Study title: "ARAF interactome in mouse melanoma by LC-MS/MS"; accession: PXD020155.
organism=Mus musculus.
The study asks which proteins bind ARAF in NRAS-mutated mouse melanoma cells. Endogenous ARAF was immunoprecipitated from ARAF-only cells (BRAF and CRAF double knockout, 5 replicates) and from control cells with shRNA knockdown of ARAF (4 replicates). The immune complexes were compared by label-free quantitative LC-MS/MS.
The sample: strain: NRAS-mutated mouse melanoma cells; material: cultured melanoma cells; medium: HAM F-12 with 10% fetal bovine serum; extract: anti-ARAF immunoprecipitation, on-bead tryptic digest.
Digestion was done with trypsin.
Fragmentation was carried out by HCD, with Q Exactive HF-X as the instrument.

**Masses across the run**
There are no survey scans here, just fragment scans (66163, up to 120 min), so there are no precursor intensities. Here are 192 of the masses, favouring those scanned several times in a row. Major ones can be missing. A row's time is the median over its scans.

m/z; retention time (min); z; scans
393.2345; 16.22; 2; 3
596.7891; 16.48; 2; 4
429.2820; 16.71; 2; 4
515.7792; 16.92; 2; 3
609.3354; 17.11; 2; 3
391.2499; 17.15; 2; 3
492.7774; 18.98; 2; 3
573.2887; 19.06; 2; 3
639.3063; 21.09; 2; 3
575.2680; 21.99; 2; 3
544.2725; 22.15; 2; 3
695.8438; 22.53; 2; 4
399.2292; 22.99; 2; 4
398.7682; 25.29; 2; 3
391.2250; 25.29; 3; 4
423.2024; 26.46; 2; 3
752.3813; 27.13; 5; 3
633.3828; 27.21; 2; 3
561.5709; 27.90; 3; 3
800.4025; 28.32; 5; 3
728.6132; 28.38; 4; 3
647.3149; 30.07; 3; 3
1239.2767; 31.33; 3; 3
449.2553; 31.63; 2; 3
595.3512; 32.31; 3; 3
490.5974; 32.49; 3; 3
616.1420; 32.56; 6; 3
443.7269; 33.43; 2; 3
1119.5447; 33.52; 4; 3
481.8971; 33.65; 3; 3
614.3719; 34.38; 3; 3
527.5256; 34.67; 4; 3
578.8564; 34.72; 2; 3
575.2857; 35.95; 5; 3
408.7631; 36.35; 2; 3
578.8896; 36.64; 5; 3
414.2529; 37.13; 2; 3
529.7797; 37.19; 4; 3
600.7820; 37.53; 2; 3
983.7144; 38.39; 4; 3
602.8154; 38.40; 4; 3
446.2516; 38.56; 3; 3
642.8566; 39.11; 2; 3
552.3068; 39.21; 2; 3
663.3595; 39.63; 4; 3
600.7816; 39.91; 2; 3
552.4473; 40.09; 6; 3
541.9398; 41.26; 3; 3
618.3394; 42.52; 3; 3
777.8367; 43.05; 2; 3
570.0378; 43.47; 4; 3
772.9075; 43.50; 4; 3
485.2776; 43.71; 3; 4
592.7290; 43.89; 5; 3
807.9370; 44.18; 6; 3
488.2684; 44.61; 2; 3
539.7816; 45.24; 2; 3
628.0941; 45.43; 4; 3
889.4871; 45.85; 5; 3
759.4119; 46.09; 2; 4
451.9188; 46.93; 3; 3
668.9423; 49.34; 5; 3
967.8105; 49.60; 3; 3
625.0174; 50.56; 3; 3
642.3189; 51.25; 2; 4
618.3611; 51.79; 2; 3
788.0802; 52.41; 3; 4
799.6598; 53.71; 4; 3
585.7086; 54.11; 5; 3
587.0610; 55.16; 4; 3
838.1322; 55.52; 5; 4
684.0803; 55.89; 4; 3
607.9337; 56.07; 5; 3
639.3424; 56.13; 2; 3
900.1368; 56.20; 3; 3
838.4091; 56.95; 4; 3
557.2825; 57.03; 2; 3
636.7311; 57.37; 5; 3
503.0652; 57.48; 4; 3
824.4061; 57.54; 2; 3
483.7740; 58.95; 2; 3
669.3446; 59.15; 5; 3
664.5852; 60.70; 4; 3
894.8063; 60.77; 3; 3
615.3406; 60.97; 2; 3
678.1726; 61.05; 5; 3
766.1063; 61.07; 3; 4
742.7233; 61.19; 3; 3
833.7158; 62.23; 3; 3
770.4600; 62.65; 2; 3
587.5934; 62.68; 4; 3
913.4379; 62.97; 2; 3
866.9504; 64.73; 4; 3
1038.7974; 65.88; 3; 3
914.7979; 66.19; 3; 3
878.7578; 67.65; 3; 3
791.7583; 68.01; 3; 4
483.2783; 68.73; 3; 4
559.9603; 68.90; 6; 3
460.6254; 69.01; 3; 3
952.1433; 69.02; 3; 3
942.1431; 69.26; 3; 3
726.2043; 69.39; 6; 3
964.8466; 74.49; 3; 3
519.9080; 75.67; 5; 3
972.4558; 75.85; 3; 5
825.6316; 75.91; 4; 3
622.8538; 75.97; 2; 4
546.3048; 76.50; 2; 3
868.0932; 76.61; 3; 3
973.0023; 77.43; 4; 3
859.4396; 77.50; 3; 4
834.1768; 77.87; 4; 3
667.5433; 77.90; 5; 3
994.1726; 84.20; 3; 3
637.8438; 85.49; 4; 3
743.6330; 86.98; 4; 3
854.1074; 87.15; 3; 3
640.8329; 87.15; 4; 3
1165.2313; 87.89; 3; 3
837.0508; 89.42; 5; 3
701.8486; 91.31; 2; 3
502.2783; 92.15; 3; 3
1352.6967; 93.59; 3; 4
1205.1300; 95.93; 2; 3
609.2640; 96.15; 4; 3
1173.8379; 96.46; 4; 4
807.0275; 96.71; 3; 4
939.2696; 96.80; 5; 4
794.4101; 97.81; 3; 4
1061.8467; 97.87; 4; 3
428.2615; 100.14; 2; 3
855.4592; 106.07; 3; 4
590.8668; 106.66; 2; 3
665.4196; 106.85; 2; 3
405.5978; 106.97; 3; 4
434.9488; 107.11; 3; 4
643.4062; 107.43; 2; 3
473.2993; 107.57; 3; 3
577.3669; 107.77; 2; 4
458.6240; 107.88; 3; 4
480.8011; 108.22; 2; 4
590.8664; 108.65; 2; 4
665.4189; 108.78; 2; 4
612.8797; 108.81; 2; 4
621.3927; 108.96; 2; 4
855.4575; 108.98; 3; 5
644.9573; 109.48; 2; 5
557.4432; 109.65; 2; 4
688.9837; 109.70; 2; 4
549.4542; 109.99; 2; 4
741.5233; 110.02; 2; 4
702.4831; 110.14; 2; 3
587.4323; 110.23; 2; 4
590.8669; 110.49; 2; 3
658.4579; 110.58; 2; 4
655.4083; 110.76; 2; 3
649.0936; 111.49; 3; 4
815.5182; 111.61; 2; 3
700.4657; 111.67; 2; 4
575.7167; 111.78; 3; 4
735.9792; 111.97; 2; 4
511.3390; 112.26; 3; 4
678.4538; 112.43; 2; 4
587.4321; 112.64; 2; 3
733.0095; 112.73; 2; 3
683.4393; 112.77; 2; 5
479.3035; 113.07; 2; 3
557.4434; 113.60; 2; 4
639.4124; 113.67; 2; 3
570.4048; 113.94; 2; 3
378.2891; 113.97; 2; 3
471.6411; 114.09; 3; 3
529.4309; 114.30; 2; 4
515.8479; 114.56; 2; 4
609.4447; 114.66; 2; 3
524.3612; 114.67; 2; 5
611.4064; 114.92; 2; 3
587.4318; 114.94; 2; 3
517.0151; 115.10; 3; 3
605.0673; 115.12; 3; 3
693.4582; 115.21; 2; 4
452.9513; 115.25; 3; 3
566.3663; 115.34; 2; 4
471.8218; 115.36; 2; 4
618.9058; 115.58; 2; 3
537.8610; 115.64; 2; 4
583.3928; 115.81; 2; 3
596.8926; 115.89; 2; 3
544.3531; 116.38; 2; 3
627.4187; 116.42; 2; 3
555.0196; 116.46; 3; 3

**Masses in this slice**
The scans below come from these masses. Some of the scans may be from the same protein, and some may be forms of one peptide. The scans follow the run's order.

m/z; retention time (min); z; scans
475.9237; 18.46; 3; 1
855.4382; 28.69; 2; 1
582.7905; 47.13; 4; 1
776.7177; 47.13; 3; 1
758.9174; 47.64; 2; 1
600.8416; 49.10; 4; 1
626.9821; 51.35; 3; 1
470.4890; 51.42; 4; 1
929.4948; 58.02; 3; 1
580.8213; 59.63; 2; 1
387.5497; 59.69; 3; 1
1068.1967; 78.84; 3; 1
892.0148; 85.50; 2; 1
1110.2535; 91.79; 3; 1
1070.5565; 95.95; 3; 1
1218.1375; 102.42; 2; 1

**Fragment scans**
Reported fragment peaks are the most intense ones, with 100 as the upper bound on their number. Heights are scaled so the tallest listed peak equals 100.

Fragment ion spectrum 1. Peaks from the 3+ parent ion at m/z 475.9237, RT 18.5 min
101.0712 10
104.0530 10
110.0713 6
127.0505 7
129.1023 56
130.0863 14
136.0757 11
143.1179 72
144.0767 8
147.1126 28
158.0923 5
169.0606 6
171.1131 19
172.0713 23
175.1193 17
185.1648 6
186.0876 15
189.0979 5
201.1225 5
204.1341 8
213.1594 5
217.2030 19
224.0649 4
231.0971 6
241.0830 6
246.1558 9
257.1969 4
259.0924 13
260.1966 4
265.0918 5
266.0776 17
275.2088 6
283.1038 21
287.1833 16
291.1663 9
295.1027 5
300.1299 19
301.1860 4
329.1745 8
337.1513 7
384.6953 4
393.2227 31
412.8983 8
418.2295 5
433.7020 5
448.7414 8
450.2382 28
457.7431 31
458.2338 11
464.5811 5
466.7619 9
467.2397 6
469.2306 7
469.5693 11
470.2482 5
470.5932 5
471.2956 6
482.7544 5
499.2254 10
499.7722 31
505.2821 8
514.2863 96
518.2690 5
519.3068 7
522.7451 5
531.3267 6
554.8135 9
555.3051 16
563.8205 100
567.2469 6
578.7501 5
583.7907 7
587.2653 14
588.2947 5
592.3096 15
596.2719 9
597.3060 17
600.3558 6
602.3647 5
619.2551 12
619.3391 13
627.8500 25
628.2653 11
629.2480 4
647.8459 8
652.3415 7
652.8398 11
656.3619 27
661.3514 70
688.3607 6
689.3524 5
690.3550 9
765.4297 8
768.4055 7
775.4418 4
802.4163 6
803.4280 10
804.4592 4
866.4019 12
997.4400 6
Peak labels:
  101.0712 Imm-Q
  129.1023 y1-H2O+
  130.0863 y1-NH3+
  144.0767 a2+
  147.1126 y1+
  172.0713 b2+
  283.1038 b3-NH3+
  287.1833 y4++
  300.1299 b3+
  393.2227 y6++
  448.7414 y7-H2O++
  457.7431 y7++
  470.2482 precursor-NH3+++
  505.2821 y8-H2O++
  514.2863 y8++
  554.8135 y9-H2O++
  555.3051 y9-NH3++
  563.8205 y9++
  619.3391 y10-NH3++
  627.8500 y10++
  647.8459 y11-NH3++
  656.3619 y11++
  768.4055 y6-NH3+
Matches:
1. NGQVIEPDRNRK (0.99)

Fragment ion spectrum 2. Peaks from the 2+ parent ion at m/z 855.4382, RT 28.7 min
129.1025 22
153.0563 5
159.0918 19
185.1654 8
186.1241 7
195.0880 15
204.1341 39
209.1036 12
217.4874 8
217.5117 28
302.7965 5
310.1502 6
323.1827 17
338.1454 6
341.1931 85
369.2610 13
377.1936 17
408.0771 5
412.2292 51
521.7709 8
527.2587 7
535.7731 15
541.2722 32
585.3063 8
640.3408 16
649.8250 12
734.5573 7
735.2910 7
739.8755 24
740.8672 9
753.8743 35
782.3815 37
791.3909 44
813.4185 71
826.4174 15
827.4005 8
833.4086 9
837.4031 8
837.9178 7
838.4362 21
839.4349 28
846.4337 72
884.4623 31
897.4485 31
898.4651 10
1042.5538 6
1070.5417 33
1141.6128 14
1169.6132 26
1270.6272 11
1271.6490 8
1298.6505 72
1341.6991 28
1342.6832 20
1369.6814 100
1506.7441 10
Peak labels:
  129.1025 y1-H2O+
  159.0918 Imm-W
  185.1654 a2+
  186.1241 y2-H2O+
  195.0880 internal HG
  204.1341 y2+
  209.1036 internal AH
  323.1827 y3-H2O+
  338.1454 internal EAH
  341.1931 y3+
  369.2610 b3+
  412.2292 y4+
  527.2587 b10-NH3++
  535.7731 b10++
  541.2722 y5+
  585.3063 b11++
  640.3408 y6+
  649.8250 b12++
  753.8743 b14++
  782.3815 b15++
  813.4185 b8+
  826.4174 y7+
  846.4337 precursor-H2O++
  884.4623 b9+
  897.4485 y8+
  1070.5417 b10+
  1141.6128 a11+
  1169.6132 b11+
  1298.6505 b12+
  1369.6814 b13+
  1506.7441 b14+
Matches:
1. IVRASNGDAWVEAHGK (0.99)

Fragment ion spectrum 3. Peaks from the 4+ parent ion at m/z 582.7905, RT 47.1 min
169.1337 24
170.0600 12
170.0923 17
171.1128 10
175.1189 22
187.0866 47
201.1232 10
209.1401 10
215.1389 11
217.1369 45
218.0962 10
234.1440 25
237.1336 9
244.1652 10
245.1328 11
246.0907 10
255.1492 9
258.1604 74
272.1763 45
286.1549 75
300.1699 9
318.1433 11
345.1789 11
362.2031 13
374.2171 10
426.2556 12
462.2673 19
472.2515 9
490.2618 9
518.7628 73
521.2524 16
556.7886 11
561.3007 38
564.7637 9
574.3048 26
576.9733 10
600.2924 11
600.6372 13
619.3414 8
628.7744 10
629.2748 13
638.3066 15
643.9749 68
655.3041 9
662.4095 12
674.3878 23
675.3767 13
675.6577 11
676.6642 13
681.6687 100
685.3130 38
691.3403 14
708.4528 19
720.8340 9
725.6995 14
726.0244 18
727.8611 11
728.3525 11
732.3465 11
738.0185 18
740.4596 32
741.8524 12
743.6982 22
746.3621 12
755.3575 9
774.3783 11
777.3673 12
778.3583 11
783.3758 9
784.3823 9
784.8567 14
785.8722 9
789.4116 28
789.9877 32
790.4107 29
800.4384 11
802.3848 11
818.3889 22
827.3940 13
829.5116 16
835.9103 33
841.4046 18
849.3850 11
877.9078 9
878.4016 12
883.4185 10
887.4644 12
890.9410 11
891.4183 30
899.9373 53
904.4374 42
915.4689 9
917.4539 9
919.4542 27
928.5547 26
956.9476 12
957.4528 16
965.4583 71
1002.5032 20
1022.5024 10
Peak labels:
  171.1128 internal GI
  201.1232 internal IS
  217.1369 internal IM-CO
  234.1440 y2+
  245.1328 internal IM
  258.1604 a2+
  272.1763 internal WI-CO
  286.1549 b2+
  300.1699 internal WI
  345.1789 y3-NH3+
  362.2031 y3+
  472.2515 y4-H2O+
  490.2618 y4+
  521.2524 y9++
  561.3007 y5+
  564.7637 y10++
  600.2924 y16+++
  643.9749 y17+++
  674.3878 y6+
  681.6687 y18+++
  743.6982 y19+++
  789.4116 y7+
  827.3940 y15-NH3++
  835.9103 y15++
  890.9410 y16-H2O++
  891.4183 y16-NH3++
  899.9373 y16++
  904.4374 y8+
  956.9476 y17-NH3++
  957.4528 y17-NH3++ isotope
  965.4583 y17++
Matches:
1. VWIMQSERGISHDDIAQQSK (0.99)

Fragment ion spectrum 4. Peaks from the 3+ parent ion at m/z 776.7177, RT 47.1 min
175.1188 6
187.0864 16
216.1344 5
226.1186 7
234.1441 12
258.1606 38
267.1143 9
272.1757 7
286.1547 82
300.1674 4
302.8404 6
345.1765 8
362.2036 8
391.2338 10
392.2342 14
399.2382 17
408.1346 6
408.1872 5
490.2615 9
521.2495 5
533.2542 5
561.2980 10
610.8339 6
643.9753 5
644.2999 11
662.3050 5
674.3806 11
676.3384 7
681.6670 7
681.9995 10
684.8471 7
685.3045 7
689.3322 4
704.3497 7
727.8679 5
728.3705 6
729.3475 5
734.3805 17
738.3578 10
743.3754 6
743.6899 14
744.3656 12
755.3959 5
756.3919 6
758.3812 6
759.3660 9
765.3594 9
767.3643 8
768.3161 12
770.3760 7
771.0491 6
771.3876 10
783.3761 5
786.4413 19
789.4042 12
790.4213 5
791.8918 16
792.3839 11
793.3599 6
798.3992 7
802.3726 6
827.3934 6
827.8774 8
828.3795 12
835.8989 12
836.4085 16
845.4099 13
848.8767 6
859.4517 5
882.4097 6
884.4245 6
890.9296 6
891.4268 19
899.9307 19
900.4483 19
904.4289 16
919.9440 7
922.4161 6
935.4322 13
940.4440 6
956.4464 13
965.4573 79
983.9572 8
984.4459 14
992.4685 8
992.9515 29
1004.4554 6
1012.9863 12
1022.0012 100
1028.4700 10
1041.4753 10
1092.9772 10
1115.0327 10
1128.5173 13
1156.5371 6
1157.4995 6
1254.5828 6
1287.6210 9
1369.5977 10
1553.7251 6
The same neutral mass as scan 3, in a different charge state and at about the same time. The peaks in common include scan 3's y8+, y9++, y15++, y16++, y17++, y17+++, y18+++ and y19+++.
Peak labels:
  216.1344 y2-H2O+
  234.1441 y2+
  258.1606 a2+
  272.1757 internal WI-CO
  286.1547 b2+
  300.1674 internal WI
  345.1765 y3-NH3+
  362.2036 y3+
  399.2382 b3+
  490.2615 y4+
  521.2495 y9++
  561.2980 y5+
  643.9753 y17+++
  674.3806 y6+
  681.6670 y18+++
  681.9995 y18+++ isotope
  704.3497 b12-NH3++
  727.8679 y13++
  728.3705 y13++ isotope
  743.6899 y19+++
  770.3760 b13++
  771.0491 precursor-NH3+++
  771.3876 y7-H2O+
  783.3761 y14-H2O++
  789.4042 y7+
  792.3839 y14++
  827.3934 y15-NH3++
  827.8774 b14++
  828.3795 b14++ isotope
  835.8989 y15++
  884.4245 b15++
  890.9296 y16-H2O++
  891.4268 y16-NH3++
  899.9307 y16++
  904.4289 y8+
  919.9440 b16++
  956.4464 y17-H2O++
  965.4573 y17++
  983.9572 b17++
  1012.9863 y18-H2O++
  1022.0012 y18++
  1041.4753 y9+
  1115.0327 y19++
  1128.5173 y10+
Matches:
1. VWIMQSERGISHDDIAQQSK (0.99)

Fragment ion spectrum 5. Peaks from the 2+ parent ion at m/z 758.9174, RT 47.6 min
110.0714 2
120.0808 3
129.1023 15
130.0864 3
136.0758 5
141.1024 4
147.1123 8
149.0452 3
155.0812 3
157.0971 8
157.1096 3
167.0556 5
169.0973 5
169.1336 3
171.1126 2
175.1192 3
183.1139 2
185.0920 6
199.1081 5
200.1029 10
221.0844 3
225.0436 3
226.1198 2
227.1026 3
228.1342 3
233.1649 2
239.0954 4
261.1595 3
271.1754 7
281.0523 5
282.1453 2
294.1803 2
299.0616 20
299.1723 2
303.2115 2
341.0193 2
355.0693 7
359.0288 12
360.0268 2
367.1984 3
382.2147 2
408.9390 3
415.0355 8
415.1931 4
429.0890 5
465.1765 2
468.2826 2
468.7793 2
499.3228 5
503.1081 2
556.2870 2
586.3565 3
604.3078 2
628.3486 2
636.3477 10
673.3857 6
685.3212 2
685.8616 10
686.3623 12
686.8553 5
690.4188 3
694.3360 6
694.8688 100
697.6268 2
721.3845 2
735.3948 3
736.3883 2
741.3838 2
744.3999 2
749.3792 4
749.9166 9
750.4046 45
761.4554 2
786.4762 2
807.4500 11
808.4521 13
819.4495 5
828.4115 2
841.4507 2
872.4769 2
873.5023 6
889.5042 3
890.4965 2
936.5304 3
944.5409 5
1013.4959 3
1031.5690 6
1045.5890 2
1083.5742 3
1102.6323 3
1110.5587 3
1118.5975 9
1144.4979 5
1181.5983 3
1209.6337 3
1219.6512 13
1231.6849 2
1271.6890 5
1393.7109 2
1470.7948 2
Peak labels:
  129.1023 y1-H2O+
  130.0864 y1-NH3+
  147.1123 y1+
  303.2115 y2+
  415.1931 b3+
  685.8616 b12++
  686.3623 b12++ isotope
  749.9166 precursor-H2O++
  750.4046 precursor-NH3++
  828.4115 b7+
  1083.5742 b10+
  1102.6323 y10+
  1231.6849 y11+
Matches:
1. REELSNVLAAMRK (0.98)
Probably co-isolated: AGAVTSSASLSSPALAK, 2+, precursor 759.41. Ions: b3+ 200.1029, b4+ 299.1723, y5+ 499.3228, y6+ 586.3565, y7+ 673.3857, y9+ 873.5023, y10+ 944.5409, y11+ 1031.5690, y12+ 1118.5975, y13+ 1219.6512

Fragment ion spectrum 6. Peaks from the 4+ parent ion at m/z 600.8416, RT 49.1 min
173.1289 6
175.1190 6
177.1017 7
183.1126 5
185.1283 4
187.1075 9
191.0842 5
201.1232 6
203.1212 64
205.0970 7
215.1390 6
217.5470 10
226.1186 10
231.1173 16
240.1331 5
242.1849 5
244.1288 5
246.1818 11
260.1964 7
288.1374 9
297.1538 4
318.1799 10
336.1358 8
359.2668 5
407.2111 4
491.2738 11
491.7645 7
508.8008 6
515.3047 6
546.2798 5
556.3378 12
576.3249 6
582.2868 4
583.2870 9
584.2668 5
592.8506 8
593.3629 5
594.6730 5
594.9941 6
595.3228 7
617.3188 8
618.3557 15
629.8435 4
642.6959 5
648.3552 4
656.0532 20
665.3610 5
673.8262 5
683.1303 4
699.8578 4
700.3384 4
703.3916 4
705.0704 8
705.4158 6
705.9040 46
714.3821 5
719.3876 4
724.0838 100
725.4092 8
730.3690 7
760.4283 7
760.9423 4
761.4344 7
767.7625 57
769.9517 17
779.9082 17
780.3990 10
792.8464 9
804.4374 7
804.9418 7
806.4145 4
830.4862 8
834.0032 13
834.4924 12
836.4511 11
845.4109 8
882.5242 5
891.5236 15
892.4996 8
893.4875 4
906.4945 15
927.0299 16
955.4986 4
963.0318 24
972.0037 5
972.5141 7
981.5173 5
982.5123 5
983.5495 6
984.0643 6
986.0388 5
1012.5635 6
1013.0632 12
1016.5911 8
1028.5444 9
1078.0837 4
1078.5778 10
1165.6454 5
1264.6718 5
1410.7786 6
Peak labels:
  177.1017 internal GF-CO
  185.1283 internal LA
  187.1075 internal VS
  203.1212 a2+
  205.0970 internal GF
  231.1173 b2+
  244.1288 internal DK
  246.1818 y2+
  288.1374 b3+
  318.1799 internal GFL
  336.1358 internal MGF
  359.2668 y3+
  556.3378 y15+++
  592.8506 y11++
  594.6730 y16+++
  618.3557 y17+++
  656.0532 y18+++
  705.0704 y19+++
  705.9040 y13++
  724.0838 y20+++
  760.9423 y14-H2O++
  761.4344 y14-NH3++
  767.7625 y21+++
  769.9517 y14++
  834.0032 y15++
  845.4109 b8-NH3+
  882.5242 y16-H2O++
  891.5236 y16++
  927.0299 y17++
  972.5141 b9-H2O+
  1078.0837 b20++
  1410.7786 y13+
Matches:
1. VMGFLADKKPEQGQRVSGILVK (0.99)

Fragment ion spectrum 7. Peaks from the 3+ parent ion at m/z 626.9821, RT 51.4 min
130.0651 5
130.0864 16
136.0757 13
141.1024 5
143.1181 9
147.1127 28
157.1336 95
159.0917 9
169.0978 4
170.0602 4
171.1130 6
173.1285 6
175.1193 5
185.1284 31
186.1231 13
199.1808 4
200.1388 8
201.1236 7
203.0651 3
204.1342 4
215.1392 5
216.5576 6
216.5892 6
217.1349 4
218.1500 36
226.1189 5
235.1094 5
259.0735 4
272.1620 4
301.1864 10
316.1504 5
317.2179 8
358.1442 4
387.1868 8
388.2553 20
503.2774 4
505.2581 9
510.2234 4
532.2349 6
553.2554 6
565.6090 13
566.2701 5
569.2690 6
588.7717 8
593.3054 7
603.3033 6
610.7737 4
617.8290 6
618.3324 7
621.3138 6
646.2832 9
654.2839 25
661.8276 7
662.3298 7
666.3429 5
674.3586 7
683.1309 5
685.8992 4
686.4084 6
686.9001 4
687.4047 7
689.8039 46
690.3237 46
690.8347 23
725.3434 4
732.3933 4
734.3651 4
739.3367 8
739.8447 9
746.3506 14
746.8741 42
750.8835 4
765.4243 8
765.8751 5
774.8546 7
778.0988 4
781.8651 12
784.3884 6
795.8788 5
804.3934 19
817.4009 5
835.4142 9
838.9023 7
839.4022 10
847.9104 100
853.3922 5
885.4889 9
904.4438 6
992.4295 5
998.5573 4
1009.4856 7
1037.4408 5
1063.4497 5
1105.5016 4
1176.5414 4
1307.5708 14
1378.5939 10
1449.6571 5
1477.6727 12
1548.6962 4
Peak labels:
  130.0864 y1-NH3+
  136.0757 Imm-Y
  143.1181 internal LG-CO
  147.1127 y1+
  157.1336 a2+
  171.1130 internal LG
  185.1284 b2+
  200.1388 y2-H2O+
  201.1236 y2-NH3+
  203.0651 internal SD
  218.1500 y2+
  235.1094 internal AY
  272.1620 b3+
  316.1504 internal LSD
  317.2179 y3+
  387.1868 b4+
  388.2553 y4+
  503.2774 y5+
  565.6090 y15+++
  603.3033 y16+++
  661.8276 y11++
  662.3298 y11++ isotope
  666.3429 y6+
  746.3506 b13++
  746.8741 y13++
  781.8651 b14++
  795.8788 y14-NH3++
  804.3934 y14++
  838.9023 y15-H2O++
  839.4022 b8-H2O+
  847.9104 y15++
  904.4438 y16++
Matches:
1. ALSDLGHYREAYDAVAK (0.99)

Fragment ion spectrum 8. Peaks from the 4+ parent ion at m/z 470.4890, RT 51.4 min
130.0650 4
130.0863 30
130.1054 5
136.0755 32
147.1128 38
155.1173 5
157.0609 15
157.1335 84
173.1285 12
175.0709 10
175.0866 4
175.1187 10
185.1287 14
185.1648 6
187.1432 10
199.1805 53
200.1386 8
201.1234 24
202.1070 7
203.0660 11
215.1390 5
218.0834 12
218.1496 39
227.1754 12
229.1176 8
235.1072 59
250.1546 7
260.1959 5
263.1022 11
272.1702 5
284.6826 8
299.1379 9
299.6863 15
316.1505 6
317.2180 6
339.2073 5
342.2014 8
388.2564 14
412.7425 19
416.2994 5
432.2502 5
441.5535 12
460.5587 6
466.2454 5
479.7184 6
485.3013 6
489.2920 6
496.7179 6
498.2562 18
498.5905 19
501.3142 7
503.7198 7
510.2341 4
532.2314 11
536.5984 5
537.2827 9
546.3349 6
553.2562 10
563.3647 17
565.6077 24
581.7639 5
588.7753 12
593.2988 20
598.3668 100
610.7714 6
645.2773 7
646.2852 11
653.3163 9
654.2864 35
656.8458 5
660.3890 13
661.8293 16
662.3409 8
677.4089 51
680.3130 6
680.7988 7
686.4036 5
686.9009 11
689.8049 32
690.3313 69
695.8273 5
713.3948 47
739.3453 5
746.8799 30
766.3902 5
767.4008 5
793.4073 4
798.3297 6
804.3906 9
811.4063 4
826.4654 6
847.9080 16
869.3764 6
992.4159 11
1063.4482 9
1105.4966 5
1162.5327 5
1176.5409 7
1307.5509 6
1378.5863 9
Same neutral mass as scan 7, in a different charge state and at about the same time. Recurring here: scan 7's y2+, y3+, y4+, y11++, y13++, y14++, y15++ and y15+++.
Peak labels:
  130.0863 y1-NH3+
  136.0755 Imm-Y
  147.1128 y1+
  157.1335 a2+
  185.1287 b2+
  200.1386 y2-H2O+
  201.1234 y2-NH3+
  218.1496 y2+
  316.1505 internal LSD
  317.2180 y3+
  388.2564 y4+
  441.5535 y11+++
  460.5587 y12+++
  498.2562 y13+++
  498.5905 y13+++ isotope
  536.5984 y14+++
  565.6077 y15+++
  593.2988 y10++
  653.3163 y11-NH3++
  661.8293 y11++
  680.3130 b12-NH3++
  690.3313 y12++
  746.8799 y13++
  804.3906 y14++
  847.9080 y15++
Matches:
1. ALSDLGHYREAYDAVAK (0.99)

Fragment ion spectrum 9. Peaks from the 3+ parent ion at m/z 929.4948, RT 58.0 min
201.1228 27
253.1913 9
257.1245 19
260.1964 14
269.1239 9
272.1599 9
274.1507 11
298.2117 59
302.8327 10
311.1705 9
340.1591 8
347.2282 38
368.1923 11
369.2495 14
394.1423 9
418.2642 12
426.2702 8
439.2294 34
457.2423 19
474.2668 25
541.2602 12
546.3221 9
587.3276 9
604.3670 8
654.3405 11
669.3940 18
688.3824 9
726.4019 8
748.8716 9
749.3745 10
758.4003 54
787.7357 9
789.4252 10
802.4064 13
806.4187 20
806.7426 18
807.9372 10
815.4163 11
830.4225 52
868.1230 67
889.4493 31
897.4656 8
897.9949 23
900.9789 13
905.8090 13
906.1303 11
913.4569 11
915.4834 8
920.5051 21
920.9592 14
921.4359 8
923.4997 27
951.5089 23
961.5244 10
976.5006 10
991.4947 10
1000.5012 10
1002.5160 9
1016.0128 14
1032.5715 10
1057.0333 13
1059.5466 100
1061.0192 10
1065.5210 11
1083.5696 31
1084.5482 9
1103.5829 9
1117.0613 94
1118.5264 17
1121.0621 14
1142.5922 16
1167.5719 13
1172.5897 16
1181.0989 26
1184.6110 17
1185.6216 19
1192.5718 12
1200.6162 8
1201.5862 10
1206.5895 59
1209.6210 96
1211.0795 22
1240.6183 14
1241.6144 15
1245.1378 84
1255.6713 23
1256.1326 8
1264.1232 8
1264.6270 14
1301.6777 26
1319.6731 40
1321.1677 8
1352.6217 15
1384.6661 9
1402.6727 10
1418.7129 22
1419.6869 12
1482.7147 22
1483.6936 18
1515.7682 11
Peak labels:
  201.1228 y4-NH3++
  257.1245 internal QQ
  260.1964 y2+
  272.1599 internal ASL
  298.2117 b3+
  347.2282 y3+
  369.2495 b4+
  418.2642 y4+
  426.2702 b5+
  457.2423 internal SLQQ
  546.3221 y5+
  669.3940 b7+
  807.9372 y15++
  830.4225 y24+++
  868.1230 y25+++
  900.9789 y17++
  905.8090 y26+++
  913.4569 b18++
  923.4997 precursor-H2O+++
  951.5089 y18++
  961.5244 y9+
  991.4947 b20-H2O++
  1000.5012 b20++
  1016.0128 y19++
  1032.5715 y10+
  1057.0333 b21++
  1059.5466 y20++
  1117.0613 y21++
  1121.0621 b22++
  1172.5897 b12+
  1181.0989 y22++
  1200.6162 y23-H2O++
  1209.6210 y23++
  1245.1378 y24++
  1264.1232 b25++
  1264.6270 b25++ isotope
  1301.6777 y25++
Matches:
1. ALLAGKDSETGENIRQAASSLQQASLK (0.99)

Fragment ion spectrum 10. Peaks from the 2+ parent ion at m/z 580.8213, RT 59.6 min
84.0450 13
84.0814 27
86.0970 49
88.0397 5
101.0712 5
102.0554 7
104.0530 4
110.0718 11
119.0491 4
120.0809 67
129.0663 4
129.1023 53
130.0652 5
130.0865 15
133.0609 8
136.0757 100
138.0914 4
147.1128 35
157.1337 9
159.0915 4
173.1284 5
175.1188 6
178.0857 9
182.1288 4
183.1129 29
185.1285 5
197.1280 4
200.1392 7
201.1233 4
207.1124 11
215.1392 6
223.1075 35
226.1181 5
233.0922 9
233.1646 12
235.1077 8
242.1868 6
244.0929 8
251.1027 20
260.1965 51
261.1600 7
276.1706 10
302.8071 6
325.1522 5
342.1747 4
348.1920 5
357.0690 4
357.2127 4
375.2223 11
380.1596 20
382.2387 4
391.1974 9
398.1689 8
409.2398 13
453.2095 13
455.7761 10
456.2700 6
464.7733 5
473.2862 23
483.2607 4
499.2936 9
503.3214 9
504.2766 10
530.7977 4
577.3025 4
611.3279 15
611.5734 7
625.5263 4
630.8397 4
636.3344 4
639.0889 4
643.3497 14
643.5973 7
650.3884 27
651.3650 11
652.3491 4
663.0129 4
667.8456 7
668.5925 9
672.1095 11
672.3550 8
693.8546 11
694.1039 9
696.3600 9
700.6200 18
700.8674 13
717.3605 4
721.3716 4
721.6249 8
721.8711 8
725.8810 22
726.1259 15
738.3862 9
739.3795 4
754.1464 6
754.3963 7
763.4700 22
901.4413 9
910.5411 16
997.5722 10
Peak labels:
  84.0814 Imm-K-NH3
  86.0970 Imm-L/I
  88.0397 Imm-D
  120.0809 Imm-F
  129.1023 y1-H2O+
  130.0865 y1-NH3+
  136.0757 Imm-Y
  147.1128 y1+
  207.1124 internal SF-CO
  223.1075 a2+
  233.0922 b2-H2O+
  233.1646 internal FL-CO
  235.1077 internal SF
  242.1868 y2-H2O+
  251.1027 b2+
  260.1965 y2+
  261.1600 internal FL
  276.1706 internal FK
  348.1920 internal SFL
  357.2127 y3-H2O+
  375.2223 y3+
  380.1596 b3-H2O+
  382.2387 y6++
  391.1974 internal FKD
  398.1689 b3+
  455.7761 y7++
  499.2936 y8++
  503.3214 y4+
  650.3884 y5+
  763.4700 y6+
  901.4413 b7+
  910.5411 y7+
  997.5722 y8+
Matches:
1. YSFLFKDLK (0.99)

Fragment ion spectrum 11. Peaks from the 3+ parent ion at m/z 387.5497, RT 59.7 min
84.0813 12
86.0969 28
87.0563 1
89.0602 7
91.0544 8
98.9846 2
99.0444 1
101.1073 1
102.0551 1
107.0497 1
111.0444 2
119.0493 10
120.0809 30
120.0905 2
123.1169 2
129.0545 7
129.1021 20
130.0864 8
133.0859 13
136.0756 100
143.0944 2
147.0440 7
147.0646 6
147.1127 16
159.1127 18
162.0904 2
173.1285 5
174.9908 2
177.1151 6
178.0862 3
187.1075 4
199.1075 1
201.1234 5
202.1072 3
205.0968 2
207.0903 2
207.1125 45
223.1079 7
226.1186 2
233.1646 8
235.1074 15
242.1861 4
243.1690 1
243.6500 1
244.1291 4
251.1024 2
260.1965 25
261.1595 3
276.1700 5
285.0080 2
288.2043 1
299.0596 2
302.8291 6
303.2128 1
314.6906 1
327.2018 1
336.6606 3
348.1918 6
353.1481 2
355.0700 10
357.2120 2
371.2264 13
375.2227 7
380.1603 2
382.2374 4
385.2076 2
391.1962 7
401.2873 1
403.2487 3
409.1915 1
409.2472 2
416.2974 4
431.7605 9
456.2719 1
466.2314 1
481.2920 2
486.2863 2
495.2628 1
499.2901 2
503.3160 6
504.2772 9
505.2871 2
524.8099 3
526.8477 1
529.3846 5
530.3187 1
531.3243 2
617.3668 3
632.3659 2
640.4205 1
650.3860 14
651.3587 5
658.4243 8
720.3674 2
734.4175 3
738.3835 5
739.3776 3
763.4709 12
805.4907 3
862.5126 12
The same neutral mass as scan 10, in a different charge state and at about the same time. The peaks in common include that scan's y1+, y2+, y3+, y4+, y5+, y6+, y6++ and y8++.
Peak labels:
  84.0813 Imm-K-NH3
  86.0969 Imm-L/I
  101.1073 Imm-K
  120.0809 Imm-F
  129.1021 y1-H2O+
  130.0864 y1-NH3+
  136.0756 Imm-Y
  147.1127 y1+
  207.1125 internal SF-CO
  223.1079 a2+
  233.1646 internal FL-CO
  235.1074 internal SF
  242.1861 y2-H2O+
  243.1690 y2-NH3+
  243.6500 y4-NH3++
  244.1291 internal KD
  251.1024 b2+
  260.1965 y2+
  261.1595 internal FL
  276.1700 internal FK
  348.1918 internal SFL
  357.2120 y3-H2O+
  375.2227 y3+
  380.1603 b3-H2O+
  382.2374 y6++
  391.1962 internal FKD
  486.2863 y4-NH3+
  495.2628 internal SFLF
  499.2901 y8++
  503.3160 y4+
  650.3860 y5+
  763.4709 y6+
Matches:
1. YSFLFKDLK (0.99)
Probably co-isolated: LSVGFELLRK, 3+, precursor 387.90. Ions: b2+ 201.1234, y2+ 303.2128, y3+ 416.2974, b5+ 504.2772, y4+ 529.3846, y5+ 658.4243, y6+ 805.4907, y7+ 862.5126

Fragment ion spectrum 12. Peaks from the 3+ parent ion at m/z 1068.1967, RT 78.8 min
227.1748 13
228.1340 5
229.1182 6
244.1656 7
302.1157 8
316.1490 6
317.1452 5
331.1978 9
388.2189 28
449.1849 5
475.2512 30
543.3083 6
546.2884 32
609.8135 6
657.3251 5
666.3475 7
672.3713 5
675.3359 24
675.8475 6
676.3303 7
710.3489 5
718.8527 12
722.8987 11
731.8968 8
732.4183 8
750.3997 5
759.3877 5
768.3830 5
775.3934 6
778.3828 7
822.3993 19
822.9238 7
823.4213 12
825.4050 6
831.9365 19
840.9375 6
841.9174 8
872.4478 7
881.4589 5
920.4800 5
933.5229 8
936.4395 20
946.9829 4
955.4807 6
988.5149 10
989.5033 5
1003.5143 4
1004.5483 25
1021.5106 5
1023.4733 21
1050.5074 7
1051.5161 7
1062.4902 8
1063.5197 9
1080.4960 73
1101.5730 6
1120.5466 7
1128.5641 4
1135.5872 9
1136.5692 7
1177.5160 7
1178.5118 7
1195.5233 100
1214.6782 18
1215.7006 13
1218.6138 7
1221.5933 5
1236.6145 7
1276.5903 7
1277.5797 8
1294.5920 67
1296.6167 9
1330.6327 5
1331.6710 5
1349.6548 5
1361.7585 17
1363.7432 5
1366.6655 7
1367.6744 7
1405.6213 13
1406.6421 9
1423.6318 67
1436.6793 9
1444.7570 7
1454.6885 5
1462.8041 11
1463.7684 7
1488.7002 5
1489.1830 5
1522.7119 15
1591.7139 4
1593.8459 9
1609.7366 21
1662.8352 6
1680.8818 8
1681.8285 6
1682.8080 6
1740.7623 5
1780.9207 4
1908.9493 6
Peak labels:
  227.1748 b2+
  229.1182 internal VE
  316.1490 internal SVE
  317.1452 internal SQT
  331.1978 y3+
  388.2189 y4+
  475.2512 y5+
  543.3083 b5+
  546.2884 y6+
  657.3251 y7-H2O+
  672.3713 b13-H2O++
  675.3359 y7+
  722.8987 b14-H2O++
  731.8968 b14++
  822.3993 y8+
  831.9365 b16-H2O++
  840.9375 b16++
  881.4589 b17-H2O++
  933.5229 b9+
  936.4395 y9+
  1004.5483 b10+
  1023.4733 y10+
  1062.4902 y11-H2O+
  1080.4960 y11+
  1177.5160 y12-H2O+
  1178.5118 y12-NH3+
  1195.5233 y12+
  1214.6782 b12+
  1276.5903 y13-H2O+
  1277.5797 y13-NH3+
  1294.5920 y13+
  1330.6327 y26++
  1361.7585 b13+
  1405.6213 y14-H2O+
  1423.6318 y14+
  1436.6793 b28++
  1462.8041 b14+
  1488.7002 y29++
  1522.7119 y15+
  1591.7139 y16-H2O+
  1593.8459 b15+
  1609.7366 y16+
  1680.8818 b16+
  1740.7623 y17+
Matches:
1. LISQTGPVHAPIFTMSVEVDGSNFEASGPSK (0.99)

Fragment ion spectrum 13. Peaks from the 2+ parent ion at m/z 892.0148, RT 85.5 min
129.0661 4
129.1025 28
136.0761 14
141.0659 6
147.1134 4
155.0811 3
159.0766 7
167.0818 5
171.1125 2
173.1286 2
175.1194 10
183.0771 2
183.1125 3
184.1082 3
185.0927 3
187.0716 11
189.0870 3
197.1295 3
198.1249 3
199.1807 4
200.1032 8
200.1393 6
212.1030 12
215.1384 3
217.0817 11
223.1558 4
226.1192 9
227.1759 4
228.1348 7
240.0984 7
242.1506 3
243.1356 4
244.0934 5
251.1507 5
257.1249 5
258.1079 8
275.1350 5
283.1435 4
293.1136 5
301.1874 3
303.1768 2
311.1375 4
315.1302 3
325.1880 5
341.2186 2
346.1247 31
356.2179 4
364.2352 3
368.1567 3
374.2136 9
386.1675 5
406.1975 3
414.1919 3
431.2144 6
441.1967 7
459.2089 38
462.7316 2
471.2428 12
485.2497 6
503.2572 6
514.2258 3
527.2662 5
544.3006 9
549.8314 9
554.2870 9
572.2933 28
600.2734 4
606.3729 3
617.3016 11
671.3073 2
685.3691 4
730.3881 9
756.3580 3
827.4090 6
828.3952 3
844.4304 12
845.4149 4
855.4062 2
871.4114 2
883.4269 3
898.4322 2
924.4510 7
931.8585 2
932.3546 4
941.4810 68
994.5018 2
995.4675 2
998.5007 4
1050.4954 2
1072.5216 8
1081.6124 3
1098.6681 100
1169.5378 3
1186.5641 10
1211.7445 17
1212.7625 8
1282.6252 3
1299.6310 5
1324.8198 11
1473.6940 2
Peak labels:
  175.1194 y1+
  189.0870 a2+
  217.0817 b2+
  346.1247 b3+
  356.2179 internal EIL
  431.2144 a4+
  441.1967 b4-H2O+
  459.2089 b4+
  544.3006 a5+
  549.8314 y9++
  554.2870 b5-H2O+
  572.2933 b5+
  606.3729 y10++
  994.5018 b9-H2O+
  1211.7445 y10+
  1324.8198 y11+
Matches:
1. SEEILIPTEIIEKLR (0.90)

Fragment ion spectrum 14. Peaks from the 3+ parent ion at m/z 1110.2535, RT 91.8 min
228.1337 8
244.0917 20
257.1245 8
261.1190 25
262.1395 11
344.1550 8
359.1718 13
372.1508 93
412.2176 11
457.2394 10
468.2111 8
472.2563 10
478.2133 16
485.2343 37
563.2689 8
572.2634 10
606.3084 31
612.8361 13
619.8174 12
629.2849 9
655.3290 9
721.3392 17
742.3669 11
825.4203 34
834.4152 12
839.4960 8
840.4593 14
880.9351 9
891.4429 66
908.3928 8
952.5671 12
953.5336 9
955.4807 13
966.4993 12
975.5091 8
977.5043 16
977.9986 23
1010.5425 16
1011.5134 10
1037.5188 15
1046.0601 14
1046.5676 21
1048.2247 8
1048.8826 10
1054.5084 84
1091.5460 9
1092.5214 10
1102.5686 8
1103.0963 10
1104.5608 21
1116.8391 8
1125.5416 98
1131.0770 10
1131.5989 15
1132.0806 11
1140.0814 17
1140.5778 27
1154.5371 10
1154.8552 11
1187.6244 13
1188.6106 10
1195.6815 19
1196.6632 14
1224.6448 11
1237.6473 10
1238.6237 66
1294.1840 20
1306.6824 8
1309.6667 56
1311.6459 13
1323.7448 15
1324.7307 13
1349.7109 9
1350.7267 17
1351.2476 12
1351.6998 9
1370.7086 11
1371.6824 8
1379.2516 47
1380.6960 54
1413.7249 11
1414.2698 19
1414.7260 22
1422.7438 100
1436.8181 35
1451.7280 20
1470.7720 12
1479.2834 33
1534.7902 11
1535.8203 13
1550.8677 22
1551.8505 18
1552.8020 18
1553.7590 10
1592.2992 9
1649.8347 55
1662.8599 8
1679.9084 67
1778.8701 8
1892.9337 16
Peak labels:
  228.1337 internal LN
  244.0917 b3+
  257.1245 internal AGQ
  262.1395 y2+
  344.1550 a4+
  372.1508 b4+
  412.2176 internal PTAAA
  457.2394 a5+
  468.2111 b5-NH3+
  478.2133 y4+
  485.2343 b5+
  563.2689 y10++
  572.2634 b6+
  606.3084 y5+
  612.8361 b12++
  619.8174 y11++
  629.2849 b7+
  655.3290 y12++
  721.3392 y6+
  742.3669 b8+
  825.4203 y16++
  834.4152 y7+
  840.4593 b16++
  880.9351 y17-H2O++
  891.4429 y8+
  955.4807 b10+
  966.4993 b19-NH3++
  1010.5425 b20++
  1046.0601 b21++
  1046.5676 b21++ isotope
  1048.2247 y30+++
  1054.5084 y9+
  1104.5608 precursor-NH3+++
  1125.5416 y10+
  1131.0770 y21++
  1187.6244 y22++
  1238.6237 y11+
  1294.1840 y24++
  1309.6667 y12+
  1323.7448 b13+
  1350.7267 y25++
  1370.7086 y26-NH3++
  1379.2516 y26++
  1380.6960 y13+
  1414.2698 y27-NH3++
  1422.7438 y27++
  1436.8181 b14+
  1451.7280 y14+
  1470.7720 y28-NH3++
  1479.2834 y28++
  1534.7902 y15-H2O+
  1550.8677 b15+
  1552.8020 y15+
  1649.8347 y16+
  1662.8599 b16-NH3+
  1679.9084 b16+
  1778.8701 y17+
  1892.9337 y18+
Matches:
1. DAGQISGLNVLRVINEPTAAALAYGLDKSEDK (0.99)

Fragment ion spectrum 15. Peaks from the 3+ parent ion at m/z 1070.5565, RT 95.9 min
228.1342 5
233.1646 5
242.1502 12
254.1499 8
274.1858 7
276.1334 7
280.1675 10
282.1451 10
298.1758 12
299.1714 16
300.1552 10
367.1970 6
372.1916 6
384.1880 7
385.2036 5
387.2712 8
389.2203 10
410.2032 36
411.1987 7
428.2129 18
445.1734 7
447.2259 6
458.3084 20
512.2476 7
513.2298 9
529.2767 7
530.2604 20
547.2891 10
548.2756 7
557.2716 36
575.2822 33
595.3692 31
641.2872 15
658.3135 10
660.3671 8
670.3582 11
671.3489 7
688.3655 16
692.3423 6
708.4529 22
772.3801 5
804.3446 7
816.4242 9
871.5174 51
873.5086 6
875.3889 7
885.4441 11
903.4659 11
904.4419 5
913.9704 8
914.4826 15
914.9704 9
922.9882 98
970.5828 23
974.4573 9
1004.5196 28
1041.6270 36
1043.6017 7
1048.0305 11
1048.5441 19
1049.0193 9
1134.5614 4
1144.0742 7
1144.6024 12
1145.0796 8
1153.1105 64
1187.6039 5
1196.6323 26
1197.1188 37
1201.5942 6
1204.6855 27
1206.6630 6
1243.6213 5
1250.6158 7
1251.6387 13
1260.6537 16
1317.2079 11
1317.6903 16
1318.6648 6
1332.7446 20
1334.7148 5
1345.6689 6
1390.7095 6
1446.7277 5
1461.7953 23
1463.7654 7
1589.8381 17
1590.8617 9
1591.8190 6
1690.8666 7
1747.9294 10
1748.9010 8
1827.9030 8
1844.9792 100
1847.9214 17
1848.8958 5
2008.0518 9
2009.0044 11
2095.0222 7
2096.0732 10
Peak labels:
  242.1502 internal LQ
  274.1858 y2+
  276.1334 internal QF
  280.1675 internal SPL-H2O
  282.1451 b3-H2O+
  298.1758 internal SPL
  299.1714 internal GLQ
  300.1552 b3+
  384.1880 internal PGTQ
  387.2712 y3+
  389.2203 internal LQF
  410.2032 b4-H2O+
  428.2129 b4+
  458.3084 y4+
  513.2298 internal PGTQE
  547.2891 a5+
  557.2716 b5-H2O+
  575.2822 b5+
  595.3692 y5+
  641.2872 internal PGTQEQ
  670.3582 b6-H2O+
  671.3489 b6-NH3+
  688.3655 b6+
  708.4529 y6+
  816.4242 b7+
  871.5174 y7+
  885.4441 b8-H2O+
  903.4659 b8+
  913.9704 y16-H2O++
  914.4826 y16-NH3++
  922.9882 y16++
  970.5828 y8+
  1004.5196 y17++
  1041.6270 y9+
  1048.0305 y18++
  1144.6024 y20-NH3++
  1153.1105 y20++
  1187.6039 y21-H2O++
  1196.6323 y21++
  1204.6855 y10+
  1251.6387 y22-H2O++
  1260.6537 y22++
  1317.2079 y23++
  1332.7446 y11+
  1345.6689 b12-H2O+
  1390.7095 y24++
  1461.7953 y12+
  1589.8381 y13+
  1690.8666 y14+
  1747.9294 y15+
  1827.9030 y16-NH3+
  1844.9792 y16+
  2008.0518 y17+
  2095.0222 y18+
Matches:
1. EGLQFIQSPLSYPGTQEQYAVYLHALVR via the M+2 peak (0.99)

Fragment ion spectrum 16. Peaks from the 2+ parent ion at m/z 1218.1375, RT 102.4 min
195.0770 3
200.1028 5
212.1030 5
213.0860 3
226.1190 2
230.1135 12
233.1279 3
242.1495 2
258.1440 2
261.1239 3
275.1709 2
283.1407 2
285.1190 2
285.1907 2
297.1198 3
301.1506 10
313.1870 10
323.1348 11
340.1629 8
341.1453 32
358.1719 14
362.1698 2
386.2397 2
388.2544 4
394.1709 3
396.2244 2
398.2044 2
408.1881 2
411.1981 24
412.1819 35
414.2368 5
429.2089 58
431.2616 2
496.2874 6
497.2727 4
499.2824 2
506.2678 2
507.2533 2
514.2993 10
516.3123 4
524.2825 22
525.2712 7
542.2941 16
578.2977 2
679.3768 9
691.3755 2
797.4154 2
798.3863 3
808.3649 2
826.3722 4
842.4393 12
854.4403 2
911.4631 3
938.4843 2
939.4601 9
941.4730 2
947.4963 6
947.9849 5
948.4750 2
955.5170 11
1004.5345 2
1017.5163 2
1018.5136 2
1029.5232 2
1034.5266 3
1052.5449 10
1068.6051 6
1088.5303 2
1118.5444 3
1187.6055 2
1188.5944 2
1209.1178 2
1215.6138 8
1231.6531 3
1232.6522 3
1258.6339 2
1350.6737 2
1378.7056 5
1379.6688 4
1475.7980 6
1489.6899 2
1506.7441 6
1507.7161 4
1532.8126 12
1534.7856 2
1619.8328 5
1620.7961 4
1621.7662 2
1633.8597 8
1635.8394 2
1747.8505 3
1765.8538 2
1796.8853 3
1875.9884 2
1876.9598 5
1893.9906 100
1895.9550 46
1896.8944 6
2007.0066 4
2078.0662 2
Peak labels:
  200.1028 internal QA
  212.1030 b2-H2O+
  213.0860 b2-NH3+
  230.1135 b2+
  233.1279 internal PY-CO
  242.1495 internal QL
  258.1440 y2-NH3+
  261.1239 internal PY
  275.1709 y2+
  283.1407 internal TQA-H2O
  301.1506 internal TQA
  313.1870 internal QAI
  340.1629 b3-H2O+
  341.1453 b3-NH3+
  358.1719 b3+
  362.1698 internal PYT
  388.2544 y3+
  408.1881 internal PFY
  411.1981 b4-H2O+
  412.1819 b4-NH3+
  414.2368 internal TQAI
  429.2089 b4+
  499.2824 y4-NH3+
  514.2993 a5+
  516.3123 y4+
  524.2825 b5-H2O+
  525.2712 b5-NH3+
  542.2941 b5+
  679.3768 y5+
  842.4393 y6+
  947.4963 y15++
  955.5170 y7+
  1068.6051 y8+
  1209.1178 precursor-H2O++
  1475.7980 y11+
  1532.8126 y12+
  1633.8597 y13+
  1876.9598 y15-NH3+
  1893.9906 y15+
Matches:
1. QTQAIPYTGPFYLLYYQLQK (0.99)

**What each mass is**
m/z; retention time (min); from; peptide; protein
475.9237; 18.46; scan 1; NGQVIEPDRNRK; Zc3h7a
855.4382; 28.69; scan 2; IVRASNGDAWVEAHGK; Hspa9
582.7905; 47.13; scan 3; VWIMQSERGISHDDIAQQSK; Zc3h7a
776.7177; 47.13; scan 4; VWIMQSERGISHDDIAQQSK; Zc3h7a
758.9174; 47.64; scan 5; REELSNVLAAMRK; Rpl36
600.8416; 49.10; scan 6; VMGFLADKKPEQGQRVSGILVK; Cpsf3
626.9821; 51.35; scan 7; ALSDLGHYREAYDAVAK; Zc3h7a
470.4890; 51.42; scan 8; ALSDLGHYREAYDAVAK; Zc3h7a
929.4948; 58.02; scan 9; ALLAGKDSETGENIRQAASSLQQASLK; Hspa9
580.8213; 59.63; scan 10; YSFLFKDLK; Zc3h7a
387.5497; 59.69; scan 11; YSFLFKDLK; Zc3h7a
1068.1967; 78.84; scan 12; LISQTGPVHAPIFTMSVEVDGSNFEASGPSK; Ilf3
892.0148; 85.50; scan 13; SEEILIPTEIIEKLR; Zc3h7a
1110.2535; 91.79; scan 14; DAGQISGLNVLRVINEPTAAALAYGLDKSEDK; Hspa9
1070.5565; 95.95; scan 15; EGLQFIQSPLSYPGTQEQYAVYLHALVR via the M+2 peak; Zc3h7a
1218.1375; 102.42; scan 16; QTQAIPYTGPFYLLYYQLQK; Cpsf3

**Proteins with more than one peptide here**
- Scans 1, 3, 4, 7, 8, 10, 11, 13 and 15: 6 peptides of C3H1-type domain-containing protein (Zc3h7a, Q3UBH9). These scans cover residues 17-44, 78-92, 132-148, 659-678, 717-728 and 962-970 of its 970 residues.
- Scans 2, 9 and 14: 3 peptides of Stress-70 protein, mitochondrial (Hspa9, P38647). These scans cover residues 144-159, 207-238 and 620-646 of its 679 residues.
- Scans 6 and 16: 2 peptides of Cleavage and polyadenylation specificity factor subunit 3 (Cpsf3, Q9QXK7). These scans cover residues 466-487 and 513-532 of its 684 residues.